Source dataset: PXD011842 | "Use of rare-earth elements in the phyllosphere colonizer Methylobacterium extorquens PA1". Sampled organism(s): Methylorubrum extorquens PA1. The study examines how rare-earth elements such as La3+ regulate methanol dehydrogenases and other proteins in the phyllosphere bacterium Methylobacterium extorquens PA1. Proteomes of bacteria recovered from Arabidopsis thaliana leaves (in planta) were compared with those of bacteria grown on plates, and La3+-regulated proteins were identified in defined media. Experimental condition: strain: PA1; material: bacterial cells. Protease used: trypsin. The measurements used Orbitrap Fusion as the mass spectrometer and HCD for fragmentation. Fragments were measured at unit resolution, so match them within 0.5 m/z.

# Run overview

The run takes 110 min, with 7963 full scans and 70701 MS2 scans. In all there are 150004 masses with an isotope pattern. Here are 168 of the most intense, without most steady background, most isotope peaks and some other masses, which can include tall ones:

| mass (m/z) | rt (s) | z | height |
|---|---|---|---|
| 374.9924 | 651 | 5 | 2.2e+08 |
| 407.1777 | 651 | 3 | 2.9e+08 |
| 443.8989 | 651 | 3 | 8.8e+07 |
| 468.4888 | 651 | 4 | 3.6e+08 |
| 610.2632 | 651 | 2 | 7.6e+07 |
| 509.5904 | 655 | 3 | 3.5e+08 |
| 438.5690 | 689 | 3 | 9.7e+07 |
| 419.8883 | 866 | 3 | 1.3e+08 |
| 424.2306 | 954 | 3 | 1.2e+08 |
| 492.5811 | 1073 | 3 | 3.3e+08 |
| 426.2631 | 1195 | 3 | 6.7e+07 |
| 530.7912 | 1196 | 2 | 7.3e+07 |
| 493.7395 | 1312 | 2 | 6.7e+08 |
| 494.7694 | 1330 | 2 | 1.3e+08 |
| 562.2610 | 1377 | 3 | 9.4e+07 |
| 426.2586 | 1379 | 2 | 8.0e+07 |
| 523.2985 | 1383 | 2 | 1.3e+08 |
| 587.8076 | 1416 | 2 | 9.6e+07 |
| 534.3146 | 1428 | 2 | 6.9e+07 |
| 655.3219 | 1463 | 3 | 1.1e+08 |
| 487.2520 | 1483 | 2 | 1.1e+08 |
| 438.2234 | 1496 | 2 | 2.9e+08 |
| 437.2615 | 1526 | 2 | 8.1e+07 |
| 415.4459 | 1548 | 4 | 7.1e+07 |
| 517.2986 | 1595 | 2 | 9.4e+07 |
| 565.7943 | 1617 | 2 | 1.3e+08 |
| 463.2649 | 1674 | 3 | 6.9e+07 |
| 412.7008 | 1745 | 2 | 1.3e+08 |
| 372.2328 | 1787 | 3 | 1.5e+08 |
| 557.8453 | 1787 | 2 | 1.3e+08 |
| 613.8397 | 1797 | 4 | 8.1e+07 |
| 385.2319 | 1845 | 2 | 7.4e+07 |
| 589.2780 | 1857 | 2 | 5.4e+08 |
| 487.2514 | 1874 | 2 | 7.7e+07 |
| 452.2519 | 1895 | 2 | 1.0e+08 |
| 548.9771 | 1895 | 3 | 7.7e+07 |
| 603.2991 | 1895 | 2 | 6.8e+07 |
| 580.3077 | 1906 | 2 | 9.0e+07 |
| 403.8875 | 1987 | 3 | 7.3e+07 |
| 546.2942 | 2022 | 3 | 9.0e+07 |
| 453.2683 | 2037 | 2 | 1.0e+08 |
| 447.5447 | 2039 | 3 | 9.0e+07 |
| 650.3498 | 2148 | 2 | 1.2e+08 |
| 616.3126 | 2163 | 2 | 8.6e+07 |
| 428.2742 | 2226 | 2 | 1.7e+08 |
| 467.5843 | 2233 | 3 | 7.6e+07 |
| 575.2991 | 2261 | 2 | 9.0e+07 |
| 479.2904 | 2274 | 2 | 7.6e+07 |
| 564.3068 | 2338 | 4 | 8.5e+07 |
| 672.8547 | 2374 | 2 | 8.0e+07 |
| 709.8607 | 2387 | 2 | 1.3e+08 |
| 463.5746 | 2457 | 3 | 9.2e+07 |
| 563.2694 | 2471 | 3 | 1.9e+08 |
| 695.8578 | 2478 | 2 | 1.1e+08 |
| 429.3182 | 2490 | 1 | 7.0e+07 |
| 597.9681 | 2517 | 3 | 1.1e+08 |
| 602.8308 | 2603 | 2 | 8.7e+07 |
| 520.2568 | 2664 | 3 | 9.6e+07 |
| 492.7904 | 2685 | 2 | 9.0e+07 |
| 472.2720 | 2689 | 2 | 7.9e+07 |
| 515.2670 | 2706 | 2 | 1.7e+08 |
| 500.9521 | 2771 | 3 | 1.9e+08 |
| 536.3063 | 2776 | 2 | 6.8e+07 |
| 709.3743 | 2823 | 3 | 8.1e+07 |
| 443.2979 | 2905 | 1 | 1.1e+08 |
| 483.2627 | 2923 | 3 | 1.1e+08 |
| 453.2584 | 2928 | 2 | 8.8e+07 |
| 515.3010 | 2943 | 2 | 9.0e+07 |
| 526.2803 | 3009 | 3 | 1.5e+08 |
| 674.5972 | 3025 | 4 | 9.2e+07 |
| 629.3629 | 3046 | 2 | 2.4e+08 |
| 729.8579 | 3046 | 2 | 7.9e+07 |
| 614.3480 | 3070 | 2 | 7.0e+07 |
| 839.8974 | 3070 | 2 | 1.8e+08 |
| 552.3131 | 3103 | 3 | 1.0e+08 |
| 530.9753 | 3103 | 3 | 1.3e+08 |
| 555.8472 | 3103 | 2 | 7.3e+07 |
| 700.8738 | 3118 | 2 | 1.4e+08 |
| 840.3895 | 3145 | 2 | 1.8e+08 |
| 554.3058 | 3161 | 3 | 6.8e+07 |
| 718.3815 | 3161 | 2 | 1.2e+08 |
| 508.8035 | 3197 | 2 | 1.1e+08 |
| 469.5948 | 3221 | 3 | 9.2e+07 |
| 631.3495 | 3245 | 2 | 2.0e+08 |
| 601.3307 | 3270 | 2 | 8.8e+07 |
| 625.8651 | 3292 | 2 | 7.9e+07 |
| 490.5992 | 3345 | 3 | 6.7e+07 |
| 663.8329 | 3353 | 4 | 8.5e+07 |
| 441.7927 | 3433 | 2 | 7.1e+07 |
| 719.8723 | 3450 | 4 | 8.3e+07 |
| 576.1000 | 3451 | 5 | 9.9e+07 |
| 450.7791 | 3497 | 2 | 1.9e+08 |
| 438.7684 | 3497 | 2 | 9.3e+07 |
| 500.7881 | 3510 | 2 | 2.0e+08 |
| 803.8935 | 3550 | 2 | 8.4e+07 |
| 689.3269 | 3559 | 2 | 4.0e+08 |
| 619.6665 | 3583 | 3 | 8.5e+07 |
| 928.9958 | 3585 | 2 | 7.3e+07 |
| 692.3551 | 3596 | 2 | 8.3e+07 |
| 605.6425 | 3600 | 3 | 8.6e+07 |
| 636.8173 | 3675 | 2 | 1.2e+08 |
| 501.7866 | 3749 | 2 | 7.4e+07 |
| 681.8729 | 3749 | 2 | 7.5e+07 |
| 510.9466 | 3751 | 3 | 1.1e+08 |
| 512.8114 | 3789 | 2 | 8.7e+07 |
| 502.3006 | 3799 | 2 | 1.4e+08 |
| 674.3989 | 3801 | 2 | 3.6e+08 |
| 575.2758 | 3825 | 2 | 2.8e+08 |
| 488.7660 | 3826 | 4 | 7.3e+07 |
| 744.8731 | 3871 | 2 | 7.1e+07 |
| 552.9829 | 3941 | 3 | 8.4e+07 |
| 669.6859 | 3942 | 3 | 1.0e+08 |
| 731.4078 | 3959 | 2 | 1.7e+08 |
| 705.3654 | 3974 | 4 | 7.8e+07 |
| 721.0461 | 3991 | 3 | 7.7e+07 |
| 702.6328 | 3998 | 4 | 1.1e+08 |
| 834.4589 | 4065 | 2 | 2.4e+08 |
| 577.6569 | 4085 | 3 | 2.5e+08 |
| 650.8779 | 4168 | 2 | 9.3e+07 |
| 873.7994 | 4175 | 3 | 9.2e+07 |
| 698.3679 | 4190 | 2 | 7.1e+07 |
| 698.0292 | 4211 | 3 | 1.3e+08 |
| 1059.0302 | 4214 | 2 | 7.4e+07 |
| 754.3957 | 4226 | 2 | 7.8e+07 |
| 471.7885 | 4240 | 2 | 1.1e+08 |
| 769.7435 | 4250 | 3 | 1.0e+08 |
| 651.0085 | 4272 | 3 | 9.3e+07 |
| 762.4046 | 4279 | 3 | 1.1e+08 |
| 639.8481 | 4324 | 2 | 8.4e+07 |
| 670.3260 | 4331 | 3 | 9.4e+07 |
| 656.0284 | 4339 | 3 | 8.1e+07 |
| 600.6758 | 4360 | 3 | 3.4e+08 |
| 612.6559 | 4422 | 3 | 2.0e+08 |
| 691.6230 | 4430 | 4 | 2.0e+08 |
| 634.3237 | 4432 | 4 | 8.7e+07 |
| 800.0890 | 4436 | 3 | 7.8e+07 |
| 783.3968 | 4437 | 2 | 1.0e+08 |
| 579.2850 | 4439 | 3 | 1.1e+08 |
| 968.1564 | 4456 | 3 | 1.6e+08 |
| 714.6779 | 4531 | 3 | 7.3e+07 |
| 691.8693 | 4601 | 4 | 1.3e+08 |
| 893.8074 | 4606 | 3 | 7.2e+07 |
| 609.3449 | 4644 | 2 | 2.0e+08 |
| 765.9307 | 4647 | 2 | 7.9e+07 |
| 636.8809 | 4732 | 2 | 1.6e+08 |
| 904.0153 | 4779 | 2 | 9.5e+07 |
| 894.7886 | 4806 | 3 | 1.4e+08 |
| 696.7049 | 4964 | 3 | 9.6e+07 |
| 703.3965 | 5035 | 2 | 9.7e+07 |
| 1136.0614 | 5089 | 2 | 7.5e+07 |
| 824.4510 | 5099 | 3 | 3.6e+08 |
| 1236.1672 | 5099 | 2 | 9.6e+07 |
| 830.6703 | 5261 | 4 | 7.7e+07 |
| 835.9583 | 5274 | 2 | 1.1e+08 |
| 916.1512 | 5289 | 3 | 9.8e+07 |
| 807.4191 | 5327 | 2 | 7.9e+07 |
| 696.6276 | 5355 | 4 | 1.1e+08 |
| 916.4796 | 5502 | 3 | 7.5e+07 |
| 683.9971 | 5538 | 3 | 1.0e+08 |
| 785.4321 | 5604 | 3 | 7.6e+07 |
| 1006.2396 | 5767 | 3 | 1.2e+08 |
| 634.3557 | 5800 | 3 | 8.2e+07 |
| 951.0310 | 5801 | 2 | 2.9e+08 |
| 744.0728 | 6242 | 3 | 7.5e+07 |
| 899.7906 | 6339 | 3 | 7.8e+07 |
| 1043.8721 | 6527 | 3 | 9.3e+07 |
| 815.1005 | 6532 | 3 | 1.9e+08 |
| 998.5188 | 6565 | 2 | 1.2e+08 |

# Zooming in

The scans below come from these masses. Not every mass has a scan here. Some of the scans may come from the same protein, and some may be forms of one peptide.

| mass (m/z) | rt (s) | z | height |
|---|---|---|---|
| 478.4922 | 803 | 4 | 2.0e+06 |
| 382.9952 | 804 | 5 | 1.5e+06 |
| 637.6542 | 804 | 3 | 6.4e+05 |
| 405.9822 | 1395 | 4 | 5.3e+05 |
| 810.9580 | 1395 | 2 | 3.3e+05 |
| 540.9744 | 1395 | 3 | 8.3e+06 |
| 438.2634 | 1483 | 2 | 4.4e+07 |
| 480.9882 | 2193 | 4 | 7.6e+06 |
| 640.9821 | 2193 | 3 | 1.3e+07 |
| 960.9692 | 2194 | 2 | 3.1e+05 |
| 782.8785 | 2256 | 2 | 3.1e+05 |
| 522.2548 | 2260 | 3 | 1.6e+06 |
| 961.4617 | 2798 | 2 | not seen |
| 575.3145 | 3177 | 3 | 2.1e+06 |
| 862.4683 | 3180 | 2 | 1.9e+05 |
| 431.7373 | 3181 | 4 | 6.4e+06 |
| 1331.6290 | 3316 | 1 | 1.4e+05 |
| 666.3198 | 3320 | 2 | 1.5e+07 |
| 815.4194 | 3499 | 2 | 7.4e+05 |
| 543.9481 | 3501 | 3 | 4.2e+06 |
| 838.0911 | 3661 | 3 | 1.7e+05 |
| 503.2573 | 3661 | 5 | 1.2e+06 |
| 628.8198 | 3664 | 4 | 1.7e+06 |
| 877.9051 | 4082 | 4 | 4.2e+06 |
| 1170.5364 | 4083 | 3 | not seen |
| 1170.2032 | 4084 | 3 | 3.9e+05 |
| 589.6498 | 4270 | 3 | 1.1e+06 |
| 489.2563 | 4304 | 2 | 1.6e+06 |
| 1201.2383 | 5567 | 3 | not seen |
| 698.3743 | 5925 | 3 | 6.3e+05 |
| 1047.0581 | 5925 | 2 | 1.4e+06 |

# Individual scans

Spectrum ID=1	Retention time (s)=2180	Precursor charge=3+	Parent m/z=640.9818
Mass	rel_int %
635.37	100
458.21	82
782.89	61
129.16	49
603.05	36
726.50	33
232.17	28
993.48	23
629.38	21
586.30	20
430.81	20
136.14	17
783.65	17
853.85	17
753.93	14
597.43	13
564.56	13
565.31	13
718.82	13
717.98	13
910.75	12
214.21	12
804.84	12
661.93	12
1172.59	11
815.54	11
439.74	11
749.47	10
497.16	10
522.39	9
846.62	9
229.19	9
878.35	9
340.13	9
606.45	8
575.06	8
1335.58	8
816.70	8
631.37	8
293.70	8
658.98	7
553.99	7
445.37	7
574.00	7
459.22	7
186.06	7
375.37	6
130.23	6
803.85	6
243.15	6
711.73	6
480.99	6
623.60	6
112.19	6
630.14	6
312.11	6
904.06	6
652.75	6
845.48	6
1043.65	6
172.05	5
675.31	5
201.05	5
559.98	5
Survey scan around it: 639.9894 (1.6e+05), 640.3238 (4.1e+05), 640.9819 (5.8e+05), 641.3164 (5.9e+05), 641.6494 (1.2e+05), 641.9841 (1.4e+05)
Fragment assignments: 232.17 -> y2, 458.21 -> y4, 586.30 -> y5, 293.70 -> y5 2+, 749.47 -> y6, 375.37 -> y6 2+, 878.35 -> y7, 439.74 -> y7 2+, 993.48 -> y8, 497.16 -> y8 2+, 553.99 -> y9 2+, 597.43 -> y10 2+, 661.93 -> y11 2+, 726.50 -> y12 2+, 782.89 -> y13 2+, 565.31 -> y14 3+, 904.06 -> y16 2+, 603.05 -> y16 3+, 172.05 -> b2, 229.19 -> b3, 815.54 -> b8, 1043.65 -> b10, 1172.59 -> b11, 1335.58 -> b12, 845.48 -> b15 2+, 214.21 -> y2-H2O, 652.75 -> y11-H2O 2+, 340.13 -> b4-NH3, 201.05 -> a3, 522.39 -> b10 2+ or y13 3+, 635.37 -> precursor-H2O 3+, 136.14 -> immonium Y, 459.22 -> y4 isotope
Peptide call: NGGKLEESLDEYKPEGR - 0.99

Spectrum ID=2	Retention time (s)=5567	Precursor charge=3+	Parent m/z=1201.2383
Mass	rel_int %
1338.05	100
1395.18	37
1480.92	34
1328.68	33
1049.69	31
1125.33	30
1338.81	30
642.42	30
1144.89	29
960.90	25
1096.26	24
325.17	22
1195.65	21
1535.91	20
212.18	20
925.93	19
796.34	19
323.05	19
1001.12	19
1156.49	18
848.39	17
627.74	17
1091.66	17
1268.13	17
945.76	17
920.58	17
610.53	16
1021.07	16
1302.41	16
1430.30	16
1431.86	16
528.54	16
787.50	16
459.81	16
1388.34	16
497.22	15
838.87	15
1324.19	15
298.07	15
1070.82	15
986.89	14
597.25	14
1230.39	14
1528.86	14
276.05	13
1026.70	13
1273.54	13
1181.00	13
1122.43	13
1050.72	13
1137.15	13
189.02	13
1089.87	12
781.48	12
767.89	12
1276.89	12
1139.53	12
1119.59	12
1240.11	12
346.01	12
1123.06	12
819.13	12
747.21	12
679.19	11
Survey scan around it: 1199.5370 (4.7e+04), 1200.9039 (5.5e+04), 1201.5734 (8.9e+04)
Fragment assignments: 679.19 -> y5, 497.22 -> y8 2+, 1535.91 -> y14, 1240.11 -> y23 2+, 1338.05 -> y25 2+, 1430.30 -> y27 2+, 1480.92 -> y28 2+, 189.02 -> b2, 642.42 -> b6, 1276.89 -> b25 2+, 796.34 -> b8-H2O
Peptide call: MGEPNLTALPVSSYSATFTVSPEGDGSKVEWMGR(+0.98) - 0.30

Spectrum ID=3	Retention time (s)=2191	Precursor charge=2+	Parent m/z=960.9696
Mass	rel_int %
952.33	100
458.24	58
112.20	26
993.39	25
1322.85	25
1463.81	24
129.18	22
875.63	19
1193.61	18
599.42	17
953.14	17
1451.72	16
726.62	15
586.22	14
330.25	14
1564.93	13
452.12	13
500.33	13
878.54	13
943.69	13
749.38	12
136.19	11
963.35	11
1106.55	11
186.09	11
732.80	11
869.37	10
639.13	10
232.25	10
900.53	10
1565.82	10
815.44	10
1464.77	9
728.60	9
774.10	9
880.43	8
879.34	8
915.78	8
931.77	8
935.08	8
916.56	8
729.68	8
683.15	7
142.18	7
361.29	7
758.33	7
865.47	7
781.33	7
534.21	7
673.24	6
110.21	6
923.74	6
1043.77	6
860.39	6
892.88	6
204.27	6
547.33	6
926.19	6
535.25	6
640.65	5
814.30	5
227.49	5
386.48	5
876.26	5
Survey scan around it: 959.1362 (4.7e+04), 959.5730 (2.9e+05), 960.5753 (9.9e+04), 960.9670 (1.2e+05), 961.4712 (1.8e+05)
The same neutral mass as scan 1, at another charge and at about the same time. Shared peaks include that scan's b10, y2, y4, y5, y6, y7, y8 and y12 2+.
Fragment assignments: 232.25 -> y2, 361.29 -> y3, 458.24 -> y4, 586.22 -> y5, 749.38 -> y6, 878.54 -> y7, 993.39 -> y8, 1106.55 -> y9, 1193.61 -> y10, 1322.85 -> y11, 1451.72 -> y12, 726.62 -> y12 2+, 1564.93 -> y13, 875.63 -> y15 2+, 599.42 -> b6, 728.60 -> b7, 815.44 -> b8, 1043.77 -> b10, 1463.81 -> b13, 860.39 -> y7-H2O, 774.10 -> y13-H2O 2+, 452.12 -> b5-H2O, 900.53 -> a9, 952.33 -> precursor-H2O 2+, 136.19 -> immonium Y, 879.34 -> y7 isotope, 1464.77 -> b13 isotope, 1565.82 -> y13 isotope
Peptide call: NGGKLEESLDEYKPEGR - 0.99

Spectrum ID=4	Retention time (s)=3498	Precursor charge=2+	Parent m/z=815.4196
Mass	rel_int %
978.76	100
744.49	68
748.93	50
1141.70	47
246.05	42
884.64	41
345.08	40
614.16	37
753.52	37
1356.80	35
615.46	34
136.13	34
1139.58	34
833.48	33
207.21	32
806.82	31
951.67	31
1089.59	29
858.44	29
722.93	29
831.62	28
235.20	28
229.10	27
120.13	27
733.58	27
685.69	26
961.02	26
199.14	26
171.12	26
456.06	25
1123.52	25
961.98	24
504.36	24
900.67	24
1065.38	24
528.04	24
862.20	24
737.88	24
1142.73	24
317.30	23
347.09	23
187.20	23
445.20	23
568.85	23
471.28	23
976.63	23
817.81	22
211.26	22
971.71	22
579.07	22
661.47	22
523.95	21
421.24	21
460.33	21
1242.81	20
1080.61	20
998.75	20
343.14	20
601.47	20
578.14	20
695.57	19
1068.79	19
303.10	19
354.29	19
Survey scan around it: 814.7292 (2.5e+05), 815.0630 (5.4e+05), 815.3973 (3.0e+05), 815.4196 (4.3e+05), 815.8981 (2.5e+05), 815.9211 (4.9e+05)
Fragment assignments: 317.30 -> y3, 615.46 -> y6, 744.49 -> y7, 831.62 -> y8, 978.76 -> y9, 1141.70 -> y10, 1242.81 -> y11, 1356.80 -> y12, 471.28 -> b5-H2O, 246.05 -> a3, 858.44 -> a8, 806.82 -> precursor-H2O 2+, 120.13 -> immonium F, 136.13 -> immonium Y, 1142.73 -> y10 isotope
Peptide call: AAMNTYFSEGLKGLK - 0.99

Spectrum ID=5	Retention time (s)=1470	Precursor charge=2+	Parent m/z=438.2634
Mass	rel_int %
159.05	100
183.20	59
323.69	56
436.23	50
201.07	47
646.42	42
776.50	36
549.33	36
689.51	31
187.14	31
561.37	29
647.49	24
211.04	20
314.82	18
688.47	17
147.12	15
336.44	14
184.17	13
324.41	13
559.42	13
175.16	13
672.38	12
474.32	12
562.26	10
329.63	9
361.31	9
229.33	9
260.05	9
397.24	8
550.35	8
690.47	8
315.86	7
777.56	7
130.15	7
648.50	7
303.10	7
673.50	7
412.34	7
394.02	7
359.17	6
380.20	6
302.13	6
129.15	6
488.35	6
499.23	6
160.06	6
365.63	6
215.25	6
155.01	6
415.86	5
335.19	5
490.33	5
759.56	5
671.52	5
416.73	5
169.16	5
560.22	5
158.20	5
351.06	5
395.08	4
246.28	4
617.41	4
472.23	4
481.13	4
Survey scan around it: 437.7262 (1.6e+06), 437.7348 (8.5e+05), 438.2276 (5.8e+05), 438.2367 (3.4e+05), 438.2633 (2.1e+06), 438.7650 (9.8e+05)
Fragment assignments: 147.12 -> y1, 361.31 -> y3, 474.32 -> y4, 561.37 -> y5, 689.51 -> y6, 776.50 -> y7, 187.14 -> b2, 129.15 -> y1-H2O, 130.15 -> y1-NH3, 672.38 -> y6-NH3, 336.44 -> y6-H2O 2+, 169.16 -> b2-H2O, 159.05 -> a2, 562.26 -> y5 isotope, 673.50 -> y6-NH3 isotope, 690.47 -> y6 isotope, 777.56 -> y7 isotope
Peptide call: VSQSITIK - 0.99

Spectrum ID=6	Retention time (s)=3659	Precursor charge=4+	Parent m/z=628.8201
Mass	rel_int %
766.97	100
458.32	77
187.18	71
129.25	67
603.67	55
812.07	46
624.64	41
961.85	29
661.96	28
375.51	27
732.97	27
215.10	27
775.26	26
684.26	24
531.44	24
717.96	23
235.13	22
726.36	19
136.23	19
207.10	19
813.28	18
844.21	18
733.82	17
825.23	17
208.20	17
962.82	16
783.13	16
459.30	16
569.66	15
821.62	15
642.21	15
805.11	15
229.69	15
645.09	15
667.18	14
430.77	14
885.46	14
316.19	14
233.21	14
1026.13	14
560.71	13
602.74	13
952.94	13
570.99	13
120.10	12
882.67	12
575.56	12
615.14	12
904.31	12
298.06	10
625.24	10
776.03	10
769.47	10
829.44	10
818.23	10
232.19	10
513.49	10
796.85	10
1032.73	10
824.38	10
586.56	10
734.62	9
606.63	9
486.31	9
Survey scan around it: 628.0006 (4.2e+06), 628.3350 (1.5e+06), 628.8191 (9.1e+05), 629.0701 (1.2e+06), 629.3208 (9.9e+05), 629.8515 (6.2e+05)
Against scan 3, this peptide measures about 591.33 Da heavier. Recurring here: that scan's y2, y4 and y12 2+.
Fragment assignments: 232.19 -> y2, 458.32 -> y4, 661.96 -> y11 2+, 726.36 -> y12 2+, 783.13 -> y13 2+, 904.31 -> y16 2+, 961.85 -> y17 2+, 684.26 -> y18 3+, 766.97 -> y20 3+, 215.10 -> b2, 316.19 -> b3, 531.44 -> b10 2+, 818.23 -> b15 2+, 882.67 -> b16 2+, 187.18 -> a2, 624.64 -> precursor-H2O 4+, 120.10 -> immonium F, 136.23 -> immonium Y, 459.30 -> y4 isotope
Peptide call: TLTFKN(+0.98)GGKLEESLDEYKPEGR - 0.85

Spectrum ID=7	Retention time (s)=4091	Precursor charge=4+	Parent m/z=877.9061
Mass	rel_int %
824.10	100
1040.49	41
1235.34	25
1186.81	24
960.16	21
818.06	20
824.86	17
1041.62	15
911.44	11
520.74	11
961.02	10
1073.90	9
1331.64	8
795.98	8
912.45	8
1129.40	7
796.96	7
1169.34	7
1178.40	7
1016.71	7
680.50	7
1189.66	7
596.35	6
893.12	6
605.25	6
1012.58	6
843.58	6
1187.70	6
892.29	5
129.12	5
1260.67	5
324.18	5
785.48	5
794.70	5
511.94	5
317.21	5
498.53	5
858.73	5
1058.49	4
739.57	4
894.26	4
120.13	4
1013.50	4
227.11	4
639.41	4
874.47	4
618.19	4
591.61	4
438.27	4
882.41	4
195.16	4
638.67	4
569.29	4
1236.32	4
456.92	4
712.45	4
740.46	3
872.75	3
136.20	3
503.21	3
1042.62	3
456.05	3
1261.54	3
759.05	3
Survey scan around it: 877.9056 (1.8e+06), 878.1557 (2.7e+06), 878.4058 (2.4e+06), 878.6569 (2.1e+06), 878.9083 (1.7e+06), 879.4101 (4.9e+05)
Fragment assignments: 317.21 -> y3, 680.50 -> y6, 843.58 -> y7, 1058.49 -> y9, 1189.66 -> y10, 1260.67 -> y11, 1331.64 -> y12, 960.16 -> y18 2+, 1073.90 -> y20 2+, 1186.81 -> y22 2+, 1235.34 -> y23 2+, 824.10 -> y23 3+, 639.41 -> b5, 911.44 -> b8, 1040.49 -> b9, 520.74 -> b9 2+, 569.29 -> b10 2+, 795.98 -> b14 2+, 129.12 -> y1-H2O, 818.06 -> b23 3+ or y23-H2O 3+, 136.20 -> immonium Y, 912.45 -> b8 isotope, 1041.62 -> b9 isotope, 1261.54 -> y11 isotope
Peptide call: FYRGDTGNEPPENLSDEAGKAAMNTYFSEGLK - 0.99

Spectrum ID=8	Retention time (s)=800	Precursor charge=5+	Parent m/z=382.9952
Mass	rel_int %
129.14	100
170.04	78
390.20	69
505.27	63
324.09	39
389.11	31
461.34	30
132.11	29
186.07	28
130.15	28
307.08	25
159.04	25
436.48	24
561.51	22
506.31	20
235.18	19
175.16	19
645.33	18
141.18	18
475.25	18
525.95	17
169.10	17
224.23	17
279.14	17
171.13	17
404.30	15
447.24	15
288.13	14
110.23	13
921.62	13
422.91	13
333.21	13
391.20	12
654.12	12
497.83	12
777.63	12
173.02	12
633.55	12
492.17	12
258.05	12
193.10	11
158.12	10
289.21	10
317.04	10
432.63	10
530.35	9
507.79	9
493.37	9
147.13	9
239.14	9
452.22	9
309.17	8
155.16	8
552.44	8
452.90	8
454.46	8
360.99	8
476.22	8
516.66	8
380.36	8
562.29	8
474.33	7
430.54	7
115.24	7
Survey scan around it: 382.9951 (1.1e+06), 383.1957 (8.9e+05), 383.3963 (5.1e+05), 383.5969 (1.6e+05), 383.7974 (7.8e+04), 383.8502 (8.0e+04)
Fragment assignments: 175.16 -> y1, 333.21 -> y3, 390.20 -> y4, 505.27 -> y5, 360.99 -> y7 2+, 389.11 -> y8 2+, 432.63 -> y9 2+, 921.62 -> y10, 461.34 -> y10 2+, 525.95 -> y11 2+, 561.51 -> y12 2+, 654.12 -> y14 2+, 436.48 -> y14 3+, 497.83 -> y16 3+, 324.09 -> b2, 492.17 -> b4, 516.66 -> y11-H2O 2+, 474.33 -> b4-H2O, 110.23 -> immonium H, 159.04 -> immonium W, 391.20 -> y4 isotope, 506.31 -> y5 isotope
Peptide call: WHPAIGKAEGSGSKDGGTR - 0.99

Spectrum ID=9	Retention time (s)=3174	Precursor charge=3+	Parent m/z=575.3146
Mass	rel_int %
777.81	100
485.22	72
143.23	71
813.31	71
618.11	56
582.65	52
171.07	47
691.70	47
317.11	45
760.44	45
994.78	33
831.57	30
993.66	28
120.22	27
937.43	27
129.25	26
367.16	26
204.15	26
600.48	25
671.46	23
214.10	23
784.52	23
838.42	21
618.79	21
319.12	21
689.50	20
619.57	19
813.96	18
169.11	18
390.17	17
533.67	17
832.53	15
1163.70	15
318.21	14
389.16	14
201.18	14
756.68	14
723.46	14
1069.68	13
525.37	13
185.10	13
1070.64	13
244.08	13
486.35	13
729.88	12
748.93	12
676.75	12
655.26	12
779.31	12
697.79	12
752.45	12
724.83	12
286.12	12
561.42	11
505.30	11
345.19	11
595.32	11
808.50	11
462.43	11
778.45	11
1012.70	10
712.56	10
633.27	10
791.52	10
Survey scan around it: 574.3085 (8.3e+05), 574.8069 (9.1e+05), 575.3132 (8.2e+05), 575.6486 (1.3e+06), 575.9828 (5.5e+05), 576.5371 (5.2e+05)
Fragment assignments: 204.15 -> y2, 317.11 -> y3, 485.22 -> y5, 808.50 -> y7, 993.66 -> y9, 1163.70 -> y11, 582.65 -> y11 2+, 691.70 -> y13 2+, 748.93 -> y14 2+, 777.81 -> y15 2+, 813.31 -> y16 2+, 171.07 -> b2, 561.42 -> b6, 143.23 -> a2, 618.11 -> y12 2+ or b7, 120.22 -> immonium F, 486.35 -> y5 isotope
Peptide call: VAGDFAGIGKWHPAIGK - 0.99

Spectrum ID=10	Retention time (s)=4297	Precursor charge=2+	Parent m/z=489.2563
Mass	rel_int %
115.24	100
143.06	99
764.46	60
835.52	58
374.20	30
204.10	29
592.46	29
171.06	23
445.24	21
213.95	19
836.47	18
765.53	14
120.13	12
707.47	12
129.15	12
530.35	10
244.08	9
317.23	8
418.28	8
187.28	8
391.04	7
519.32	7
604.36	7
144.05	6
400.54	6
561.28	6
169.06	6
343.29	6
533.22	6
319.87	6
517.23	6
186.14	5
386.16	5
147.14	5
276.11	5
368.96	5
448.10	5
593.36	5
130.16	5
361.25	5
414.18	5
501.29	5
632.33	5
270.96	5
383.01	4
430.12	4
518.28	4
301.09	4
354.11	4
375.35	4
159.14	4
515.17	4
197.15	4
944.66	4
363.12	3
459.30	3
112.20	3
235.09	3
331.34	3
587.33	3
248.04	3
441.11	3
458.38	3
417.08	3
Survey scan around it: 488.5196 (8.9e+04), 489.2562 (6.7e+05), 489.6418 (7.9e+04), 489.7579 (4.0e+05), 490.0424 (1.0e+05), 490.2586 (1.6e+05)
Fragment assignments: 147.14 -> y1, 204.10 -> y2, 317.23 -> y3, 374.20 -> y4, 445.24 -> y5, 592.46 -> y6, 707.47 -> y7, 764.46 -> y8, 835.52 -> y9, 418.28 -> y9 2+, 143.06 -> b1, 213.95 -> b2, 386.16 -> b4, 533.22 -> b5, 604.36 -> b6, 129.15 -> y1-H2O, 515.17 -> b5-H2O, 115.24 -> a1, 120.13 -> immonium F, 375.35 -> y4 isotope, 593.36 -> y6 isotope, 765.53 -> y8 isotope, 836.47 -> y9 isotope
Peptide call: (+43.01)-VAGDFAGIGK - 0.80

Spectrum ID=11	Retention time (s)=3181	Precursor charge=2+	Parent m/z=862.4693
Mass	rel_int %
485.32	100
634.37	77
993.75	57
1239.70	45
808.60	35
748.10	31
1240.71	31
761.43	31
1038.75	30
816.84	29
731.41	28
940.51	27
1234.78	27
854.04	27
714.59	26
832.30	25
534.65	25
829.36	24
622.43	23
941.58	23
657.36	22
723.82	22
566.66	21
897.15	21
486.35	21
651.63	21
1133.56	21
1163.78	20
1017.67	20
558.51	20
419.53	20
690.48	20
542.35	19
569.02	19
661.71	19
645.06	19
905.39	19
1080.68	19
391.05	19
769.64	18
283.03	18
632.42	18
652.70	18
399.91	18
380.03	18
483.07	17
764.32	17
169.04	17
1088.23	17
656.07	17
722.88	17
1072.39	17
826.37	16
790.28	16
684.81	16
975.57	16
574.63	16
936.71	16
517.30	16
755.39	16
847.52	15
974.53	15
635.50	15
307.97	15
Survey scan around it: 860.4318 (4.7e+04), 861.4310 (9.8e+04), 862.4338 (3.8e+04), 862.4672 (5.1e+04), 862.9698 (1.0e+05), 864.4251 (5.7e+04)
Same neutral mass as scan 9, in a different charge state and at about the same time. Recurring here: scan 9's y5, y7, y9 and y11.
Fragment assignments: 485.32 -> y5, 622.43 -> y6, 808.60 -> y7, 936.71 -> y8, 993.75 -> y9, 1163.78 -> y11, 1234.78 -> y12, 731.41 -> b8, 1239.70 -> b12, 486.35 -> y5 isotope, 1240.71 -> b12 isotope
Peptide call: VAGDFAGIGKWHPAIGK - 0.90

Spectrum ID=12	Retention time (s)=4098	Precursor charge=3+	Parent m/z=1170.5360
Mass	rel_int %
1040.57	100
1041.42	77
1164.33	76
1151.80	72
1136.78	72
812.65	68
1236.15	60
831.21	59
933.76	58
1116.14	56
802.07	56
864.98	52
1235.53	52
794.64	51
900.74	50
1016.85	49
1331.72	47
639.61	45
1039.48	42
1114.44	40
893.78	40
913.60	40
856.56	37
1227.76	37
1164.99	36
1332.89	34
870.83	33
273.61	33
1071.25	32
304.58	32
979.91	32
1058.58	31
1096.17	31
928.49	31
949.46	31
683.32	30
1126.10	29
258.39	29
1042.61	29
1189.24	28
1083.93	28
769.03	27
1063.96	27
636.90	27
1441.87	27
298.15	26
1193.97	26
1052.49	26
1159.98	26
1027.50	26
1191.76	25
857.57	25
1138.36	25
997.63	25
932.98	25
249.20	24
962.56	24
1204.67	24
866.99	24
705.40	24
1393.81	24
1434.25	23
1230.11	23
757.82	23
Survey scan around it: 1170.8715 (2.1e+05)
Fragment assignments: 1058.58 -> y9, 1331.72 -> y12, 794.64 -> y15 2+, 1016.85 -> y19 2+, 1235.53 -> y23 2+, 1040.57 -> b9, 997.63 -> b18 2+, 1441.87 -> y13-H2O, 1164.99 -> precursor-H2O 3+, 1041.42 -> b9 isotope, 1332.89 -> y12 isotope
Peptide call: FYRGDTGNEPPEN(+0.98)LSDEAGKAAMNTYFSEGLK - 0.15 / FYRGDTGNEPPENLSDEAGKAAMNTYFSEGLK via the M+1 peak - 0.10 / FYRGDTGN(+0.98)EPPENLSDEAGKAAMNTYFSEGLK - 0.05

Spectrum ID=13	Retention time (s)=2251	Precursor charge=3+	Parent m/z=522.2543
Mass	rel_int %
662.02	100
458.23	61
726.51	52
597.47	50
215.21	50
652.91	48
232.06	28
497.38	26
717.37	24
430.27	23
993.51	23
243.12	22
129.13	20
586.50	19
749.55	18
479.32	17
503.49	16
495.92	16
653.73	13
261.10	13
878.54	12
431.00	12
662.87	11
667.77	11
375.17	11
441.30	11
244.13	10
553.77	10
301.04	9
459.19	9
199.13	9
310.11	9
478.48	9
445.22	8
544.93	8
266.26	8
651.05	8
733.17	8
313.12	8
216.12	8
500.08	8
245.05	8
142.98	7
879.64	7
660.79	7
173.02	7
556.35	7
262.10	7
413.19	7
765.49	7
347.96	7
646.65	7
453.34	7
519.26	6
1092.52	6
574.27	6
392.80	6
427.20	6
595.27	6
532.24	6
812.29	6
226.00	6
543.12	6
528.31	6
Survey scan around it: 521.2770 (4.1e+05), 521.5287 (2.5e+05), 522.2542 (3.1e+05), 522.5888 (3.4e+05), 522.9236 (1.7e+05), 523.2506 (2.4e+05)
Relative to scan 1, this peptide measures about 356.18 Da lighter. Recurring here: scan 1's y6 2+, y7, y8, y8 2+, y9 2+, y10 2+, y11 2+ and y12 2+. Shifted by that mass, divided by the ion's charge: scan 1's b15 2+ to 667.77 (b11 2+ here).
Fragment assignments: 232.06 -> y2, 458.23 -> y4, 586.50 -> y5, 749.55 -> y6, 375.17 -> y6 2+, 878.54 -> y7, 993.51 -> y8, 497.38 -> y8 2+, 553.77 -> y9 2+, 597.47 -> y10 2+, 662.02 -> y11 2+, 726.51 -> y12 2+, 243.12 -> b2, 667.77 -> b11 2+, 652.91 -> y11-H2O 2+, 717.37 -> y12-H2O 2+, 215.21 -> a2, 441.30 -> b4-H2O or y4-NH3, 879.64 -> y7 isotope
Peptide call: LEESLDEYKPEGR - 0.99

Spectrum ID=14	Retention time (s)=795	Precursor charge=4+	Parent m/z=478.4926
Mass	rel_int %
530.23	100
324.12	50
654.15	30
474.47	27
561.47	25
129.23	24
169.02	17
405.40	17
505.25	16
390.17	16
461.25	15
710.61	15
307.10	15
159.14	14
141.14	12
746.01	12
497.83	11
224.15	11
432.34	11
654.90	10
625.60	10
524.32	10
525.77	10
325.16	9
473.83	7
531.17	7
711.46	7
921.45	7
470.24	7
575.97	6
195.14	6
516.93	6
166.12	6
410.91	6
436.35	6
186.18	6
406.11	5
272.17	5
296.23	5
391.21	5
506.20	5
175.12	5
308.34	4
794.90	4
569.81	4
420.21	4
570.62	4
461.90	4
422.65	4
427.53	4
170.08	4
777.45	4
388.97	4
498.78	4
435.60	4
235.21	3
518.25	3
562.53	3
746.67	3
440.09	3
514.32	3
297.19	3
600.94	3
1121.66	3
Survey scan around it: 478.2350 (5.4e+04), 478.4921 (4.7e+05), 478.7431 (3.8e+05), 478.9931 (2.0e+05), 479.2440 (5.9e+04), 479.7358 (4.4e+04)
The same neutral mass as scan 8, in a different charge state and at about the same time. Recurring here: scan 8's y4, y5, y10, y10 2+, y11 2+, y12 2+, y14 2+ and y16 3+.
Fragment assignments: 175.12 -> y1, 390.17 -> y4, 505.25 -> y5, 777.45 -> y8, 921.45 -> y10, 461.25 -> y10 2+, 525.77 -> y11 2+, 1121.66 -> y12, 561.47 -> y12 2+, 625.60 -> y13 2+, 654.15 -> y14 2+, 710.61 -> y15 2+, 746.01 -> y16 2+, 497.83 -> y16 3+, 530.23 -> y17 3+, 324.12 -> b2, 524.32 -> b10 2+, 296.23 -> a2, 159.14 -> immonium W, 391.21 -> y4 isotope, 506.20 -> y5 isotope
Peptide call: WHPAIGKAEGSGSKDGGTR - 0.99

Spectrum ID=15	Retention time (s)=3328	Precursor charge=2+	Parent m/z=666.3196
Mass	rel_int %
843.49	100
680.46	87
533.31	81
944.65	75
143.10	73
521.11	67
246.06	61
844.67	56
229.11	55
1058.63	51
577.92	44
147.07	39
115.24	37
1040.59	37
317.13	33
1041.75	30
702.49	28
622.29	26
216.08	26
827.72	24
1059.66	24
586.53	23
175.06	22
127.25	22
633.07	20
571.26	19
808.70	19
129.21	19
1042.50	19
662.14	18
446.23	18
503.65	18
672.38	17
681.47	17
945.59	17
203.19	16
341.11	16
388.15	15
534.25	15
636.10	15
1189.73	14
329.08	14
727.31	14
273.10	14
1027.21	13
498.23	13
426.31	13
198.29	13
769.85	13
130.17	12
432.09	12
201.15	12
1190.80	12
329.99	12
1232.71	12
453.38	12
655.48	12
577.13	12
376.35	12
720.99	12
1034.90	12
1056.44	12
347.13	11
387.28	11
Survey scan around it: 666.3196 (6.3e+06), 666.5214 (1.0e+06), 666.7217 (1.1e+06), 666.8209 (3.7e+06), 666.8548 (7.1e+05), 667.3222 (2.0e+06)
Relative to scan 4, this peptide measures about 298.20 Da lighter. Shared peaks include scan 4's y3. Shifted by that mass: that scan's y7 to 446.23 (y4 here), y8 to 533.31 (y5 here), y9 to 680.46 (y6 here), y10 to 843.49 (y7 here), y11 to 944.65 (y8 here).
Fragment assignments: 147.07 -> y1, 317.13 -> y3, 446.23 -> y4, 533.31 -> y5, 680.46 -> y6, 843.49 -> y7, 944.65 -> y8, 1058.63 -> y9, 1189.73 -> y10, 143.10 -> b2, 388.15 -> b4, 129.21 -> y1-H2O, 115.24 -> a2, 246.06 -> a3, 534.25 -> y5 isotope, 681.47 -> y6 isotope, 844.67 -> y7 isotope, 945.59 -> y8 isotope, 1059.66 -> y9 isotope, 1190.80 -> y10 isotope
Peptide call: AAMNTYFSEGLK - 0.99

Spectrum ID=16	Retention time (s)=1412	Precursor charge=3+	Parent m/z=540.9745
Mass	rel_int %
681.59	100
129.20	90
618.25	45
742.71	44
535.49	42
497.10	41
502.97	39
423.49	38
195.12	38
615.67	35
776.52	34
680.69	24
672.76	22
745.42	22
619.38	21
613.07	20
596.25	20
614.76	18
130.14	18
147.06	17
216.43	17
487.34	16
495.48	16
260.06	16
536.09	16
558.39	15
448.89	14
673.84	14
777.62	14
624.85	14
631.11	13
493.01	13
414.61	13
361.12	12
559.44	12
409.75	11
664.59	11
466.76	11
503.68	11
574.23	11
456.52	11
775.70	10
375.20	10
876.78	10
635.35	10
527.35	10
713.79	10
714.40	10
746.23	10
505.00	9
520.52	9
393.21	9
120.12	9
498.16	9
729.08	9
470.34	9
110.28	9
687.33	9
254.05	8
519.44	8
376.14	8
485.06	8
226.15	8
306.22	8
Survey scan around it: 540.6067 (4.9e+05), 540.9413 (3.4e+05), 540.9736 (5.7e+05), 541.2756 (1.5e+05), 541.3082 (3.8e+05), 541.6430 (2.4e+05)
Against scan 5, the neutral mass is about 745.39 Da heavier. Recurring here: that scan's y1, y3 and y7.
Fragment assignments: 147.06 -> y1, 260.06 -> y2, 361.12 -> y3, 776.52 -> y7, 614.76 -> y11 2+, 713.79 -> y13 2+, 742.71 -> y14 2+, 195.12 -> b2, 393.21 -> b4, 618.25 -> b6, 423.49 -> b8 2+, 466.76 -> b9 2+, 574.23 -> b11 2+, 631.11 -> b12 2+, 681.59 -> b13 2+, 129.20 -> y1-H2O, 375.20 -> b4-H2O, 619.38 -> b6 isotope, 777.62 -> y7 isotope
Peptide call: HGPTPQKVSQSITIK - 0.99

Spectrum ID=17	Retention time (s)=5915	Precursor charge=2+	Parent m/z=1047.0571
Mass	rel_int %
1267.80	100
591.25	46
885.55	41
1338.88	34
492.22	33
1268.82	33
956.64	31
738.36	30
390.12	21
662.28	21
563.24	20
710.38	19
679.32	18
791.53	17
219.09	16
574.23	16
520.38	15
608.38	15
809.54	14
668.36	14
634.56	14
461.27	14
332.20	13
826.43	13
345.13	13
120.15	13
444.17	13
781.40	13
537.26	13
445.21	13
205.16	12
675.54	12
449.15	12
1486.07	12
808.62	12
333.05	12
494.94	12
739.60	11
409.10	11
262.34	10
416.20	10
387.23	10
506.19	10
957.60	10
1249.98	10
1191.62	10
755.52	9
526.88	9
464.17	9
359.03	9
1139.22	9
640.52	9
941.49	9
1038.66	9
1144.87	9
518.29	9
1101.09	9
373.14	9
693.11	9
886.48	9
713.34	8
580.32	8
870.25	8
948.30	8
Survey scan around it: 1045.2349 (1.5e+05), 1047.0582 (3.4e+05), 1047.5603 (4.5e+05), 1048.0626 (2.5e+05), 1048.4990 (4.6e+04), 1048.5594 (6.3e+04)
Fragment assignments: 332.20 -> y3, 574.23 -> y5, 675.54 -> y6, 885.55 -> y8, 956.64 -> y9, 1267.80 -> y12, 634.56 -> y12 2+, 1338.88 -> y13, 1486.07 -> y14, 205.16 -> b2, 390.12 -> b4, 537.26 -> b5, 608.38 -> b6, 755.52 -> b7, 826.43 -> b8, 373.14 -> b4-NH3, 520.38 -> b5-NH3, 591.25 -> b6-NH3, 738.36 -> b7-NH3, 808.62 -> b8-H2O, 809.54 -> b8-NH3, 1191.62 -> b12-NH3, 580.32 -> a6, 886.48 -> y8 isotope, 957.60 -> y9 isotope, 1268.82 -> y12 isotope
Peptide call: FGANFAFAPTLAPLTEINAK - 0.99

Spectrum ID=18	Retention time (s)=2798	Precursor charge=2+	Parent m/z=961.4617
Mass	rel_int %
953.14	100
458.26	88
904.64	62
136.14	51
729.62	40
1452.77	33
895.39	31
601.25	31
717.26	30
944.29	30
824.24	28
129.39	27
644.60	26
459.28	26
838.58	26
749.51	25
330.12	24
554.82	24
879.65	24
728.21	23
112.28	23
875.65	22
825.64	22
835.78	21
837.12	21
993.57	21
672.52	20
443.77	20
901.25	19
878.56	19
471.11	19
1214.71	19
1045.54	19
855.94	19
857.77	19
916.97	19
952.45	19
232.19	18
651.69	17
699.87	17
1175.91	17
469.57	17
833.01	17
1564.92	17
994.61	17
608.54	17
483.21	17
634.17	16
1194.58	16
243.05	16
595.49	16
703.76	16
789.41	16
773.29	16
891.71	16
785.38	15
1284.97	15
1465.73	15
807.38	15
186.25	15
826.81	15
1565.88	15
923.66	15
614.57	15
Fragment assignments: no assignments
Peptide call: unassigned

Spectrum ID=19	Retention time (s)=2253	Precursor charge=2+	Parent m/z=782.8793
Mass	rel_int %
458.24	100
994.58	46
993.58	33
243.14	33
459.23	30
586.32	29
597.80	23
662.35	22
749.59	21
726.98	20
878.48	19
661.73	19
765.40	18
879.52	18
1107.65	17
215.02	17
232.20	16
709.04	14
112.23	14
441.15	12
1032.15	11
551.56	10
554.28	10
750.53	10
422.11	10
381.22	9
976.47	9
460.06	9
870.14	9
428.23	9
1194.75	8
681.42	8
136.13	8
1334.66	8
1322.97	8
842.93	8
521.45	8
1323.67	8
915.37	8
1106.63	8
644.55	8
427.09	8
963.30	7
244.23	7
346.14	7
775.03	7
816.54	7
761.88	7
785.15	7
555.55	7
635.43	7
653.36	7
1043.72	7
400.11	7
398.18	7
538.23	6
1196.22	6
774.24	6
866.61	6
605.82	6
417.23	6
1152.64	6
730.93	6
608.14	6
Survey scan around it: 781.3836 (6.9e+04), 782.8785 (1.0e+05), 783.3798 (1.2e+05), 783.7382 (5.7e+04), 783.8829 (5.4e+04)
The same neutral mass as scan 13, in a different charge state and at about the same time. The peaks in common include that scan's b2, y2, y4, y5, y6, y7 and y8.
Fragment assignments: 232.20 -> y2, 458.24 -> y4, 586.32 -> y5, 749.59 -> y6, 878.48 -> y7, 993.58 -> y8, 1106.63 -> y9, 243.14 -> b2, 459.23 -> b4, 816.54 -> b7, 1107.65 -> b9, 976.47 -> y8-NH3, 441.15 -> b4-H2O, 554.28 -> b5-H2O, 136.13 -> immonium Y, 460.06 -> b4 isotope, 750.53 -> y6 isotope
Peptide call: LEESLDEYKPEGR - 0.99

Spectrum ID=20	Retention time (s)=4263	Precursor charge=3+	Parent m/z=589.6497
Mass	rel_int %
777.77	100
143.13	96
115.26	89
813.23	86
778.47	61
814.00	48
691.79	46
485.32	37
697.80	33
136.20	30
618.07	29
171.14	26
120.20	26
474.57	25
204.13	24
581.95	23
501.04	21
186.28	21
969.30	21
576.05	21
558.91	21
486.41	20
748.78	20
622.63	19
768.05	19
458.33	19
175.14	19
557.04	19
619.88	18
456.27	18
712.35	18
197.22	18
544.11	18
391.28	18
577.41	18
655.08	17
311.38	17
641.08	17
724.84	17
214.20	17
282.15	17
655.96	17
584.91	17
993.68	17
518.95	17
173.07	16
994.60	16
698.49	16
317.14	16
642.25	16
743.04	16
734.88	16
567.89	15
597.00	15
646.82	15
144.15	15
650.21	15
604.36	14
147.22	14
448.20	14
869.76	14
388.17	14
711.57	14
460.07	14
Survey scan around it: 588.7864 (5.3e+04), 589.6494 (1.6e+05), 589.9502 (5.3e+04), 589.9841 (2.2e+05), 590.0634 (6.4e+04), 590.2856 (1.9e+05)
Against scan 9, this peptide measures about 43.01 Da heavier. Shared peaks include scan 9's y2, y3, y5, y9, y13 2+, y14 2+, y15 2+ and y16 2+. Shifted by that mass: that scan's b2 to 214.20.
Fragment assignments: 147.22 -> y1, 204.13 -> y2, 317.14 -> y3, 485.32 -> y5, 993.68 -> y9, 618.07 -> y12 2+, 691.79 -> y13 2+, 748.78 -> y14 2+, 777.77 -> y15 2+, 813.23 -> y16 2+, 143.13 -> b1, 214.20 -> b2, 115.26 -> a1, 388.17 -> y4 or b8 2+, 604.36 -> b6 or y6-H2O, 120.20 -> immonium F
Peptide call: (+43.01)-VAGDFAGIGKWHPAIGK - 0.85

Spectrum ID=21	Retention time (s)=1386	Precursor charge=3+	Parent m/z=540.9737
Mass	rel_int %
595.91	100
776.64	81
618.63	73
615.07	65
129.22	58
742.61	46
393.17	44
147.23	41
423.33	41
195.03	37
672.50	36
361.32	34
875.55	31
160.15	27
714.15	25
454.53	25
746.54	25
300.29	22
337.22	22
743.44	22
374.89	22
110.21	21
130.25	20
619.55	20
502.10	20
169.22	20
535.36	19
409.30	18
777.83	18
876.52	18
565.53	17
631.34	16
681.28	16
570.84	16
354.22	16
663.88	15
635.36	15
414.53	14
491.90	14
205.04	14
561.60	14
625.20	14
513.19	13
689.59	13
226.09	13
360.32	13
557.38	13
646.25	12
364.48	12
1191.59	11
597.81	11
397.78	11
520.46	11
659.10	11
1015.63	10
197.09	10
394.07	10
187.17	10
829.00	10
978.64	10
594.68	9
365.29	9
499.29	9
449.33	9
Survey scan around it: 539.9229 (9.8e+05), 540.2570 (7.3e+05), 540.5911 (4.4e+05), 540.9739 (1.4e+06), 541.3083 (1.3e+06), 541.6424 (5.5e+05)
The same precursor as scan 16 and at about the same time. The peaks in common include that scan's b6, b8 2+, y1, y3, y7, y11 2+, y13 2+ and y14 2+.
Fragment assignments: 147.23 -> y1, 361.32 -> y3, 561.60 -> y5, 689.59 -> y6, 776.64 -> y7, 875.55 -> y8, 615.07 -> y11 2+, 714.15 -> y13 2+, 742.61 -> y14 2+, 195.03 -> b2, 393.17 -> b4, 197.09 -> b4 2+, 618.63 -> b6, 746.54 -> b7, 423.33 -> b8 2+, 129.22 -> y1-H2O, 414.53 -> b8-H2O 2+, 565.53 -> b11-H2O 2+, 672.50 -> b13-H2O 2+ or y6-NH3, 535.36 -> precursor-H2O 3+, 110.21 -> immonium H, 394.07 -> b4 isotope, 619.55 -> b6 isotope, 777.83 -> y7 isotope, 876.52 -> y8 isotope
Peptide call: HGPTPQKVSQSITIK - 0.99

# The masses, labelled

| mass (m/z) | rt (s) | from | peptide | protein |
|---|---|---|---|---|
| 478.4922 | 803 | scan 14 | WHPAIGKAEGSGSKDGGTR | mxaD |
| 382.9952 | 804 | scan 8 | WHPAIGKAEGSGSKDGGTR | mxaD |
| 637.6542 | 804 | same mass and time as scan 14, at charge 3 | WHPAIGKAEGSGSKDGGTR | mxaD |
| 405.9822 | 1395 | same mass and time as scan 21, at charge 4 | HGPTPQKVSQSITIK | mxaD |
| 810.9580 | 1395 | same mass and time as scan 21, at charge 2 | HGPTPQKVSQSITIK | mxaD |
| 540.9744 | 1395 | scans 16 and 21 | HGPTPQKVSQSITIK | mxaD |
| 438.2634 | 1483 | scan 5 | VSQSITIK | mxaD |
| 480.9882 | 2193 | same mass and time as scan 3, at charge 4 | NGGKLEESLDEYKPEGR | mxaD |
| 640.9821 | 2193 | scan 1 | NGGKLEESLDEYKPEGR | mxaD |
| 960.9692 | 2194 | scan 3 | NGGKLEESLDEYKPEGR | mxaD |
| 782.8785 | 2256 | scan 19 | LEESLDEYKPEGR | mxaD |
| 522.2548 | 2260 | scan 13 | LEESLDEYKPEGR | mxaD |
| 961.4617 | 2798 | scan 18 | no label | - |
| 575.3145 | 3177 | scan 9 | VAGDFAGIGKWHPAIGK | mxaD |
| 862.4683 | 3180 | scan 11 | VAGDFAGIGKWHPAIGK | mxaD |
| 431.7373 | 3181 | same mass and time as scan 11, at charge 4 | VAGDFAGIGKWHPAIGK | mxaD |
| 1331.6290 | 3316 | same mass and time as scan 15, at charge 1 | AAMNTYFSEGLK | mxaD |
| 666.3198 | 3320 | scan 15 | AAMNTYFSEGLK | mxaD |
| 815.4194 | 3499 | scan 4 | AAMNTYFSEGLKGLK | mxaD |
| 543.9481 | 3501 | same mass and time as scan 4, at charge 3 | AAMNTYFSEGLKGLK | mxaD |
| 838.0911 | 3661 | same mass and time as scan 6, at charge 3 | TLTFKN(+0.98)GGKLEESLDEYKPEGR | mxaD |
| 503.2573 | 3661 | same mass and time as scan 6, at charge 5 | TLTFKN(+0.98)GGKLEESLDEYKPEGR | mxaD |
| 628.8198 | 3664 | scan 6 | TLTFKN(+0.98)GGKLEESLDEYKPEGR | mxaD |
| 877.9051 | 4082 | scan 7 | FYRGDTGNEPPENLSDEAGKAAMNTYFSEGLK | mxaD |
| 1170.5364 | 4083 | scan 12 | FYRGDTGNEPPEN(+0.98)LSDEAGKAAMNTYFSEGLK (only a guess) | mxaD, if the peptide is right |
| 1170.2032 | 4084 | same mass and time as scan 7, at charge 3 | FYRGDTGNEPPENLSDEAGKAAMNTYFSEGLK | mxaD |
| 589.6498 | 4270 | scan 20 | (+43.01)-VAGDFAGIGKWHPAIGK | mxaD |
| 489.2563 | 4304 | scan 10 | (+43.01)-VAGDFAGIGK (uncertain) | mxaD, if the peptide is right |
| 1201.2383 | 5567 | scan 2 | MGEPNLTALPVSSYSATFTVSPEGDGSKVEWMGR(+0.98) (only a guess) | mxaD, if the peptide is right |
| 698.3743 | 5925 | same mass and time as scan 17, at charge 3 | FGANFAFAPTLAPLTEINAK | Phasin family protein (A0AAX3WL84) |
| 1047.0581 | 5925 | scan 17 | FGANFAFAPTLAPLTEINAK | Phasin family protein (A0AAX3WL84) |

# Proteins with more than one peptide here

- Scans 1, 3, 4, 5, 6, 7, 8, 9, 11, 13, 14, 15, 16, 19, 20 and 21: 10 peptides of MxaD protein (mxaD, Q49142, Methylorubrum extorquens). These scans cover residues 20-34, 43-93 and 133-167 of its 176 residues. Scans 2, 10 and 12 may belong here too.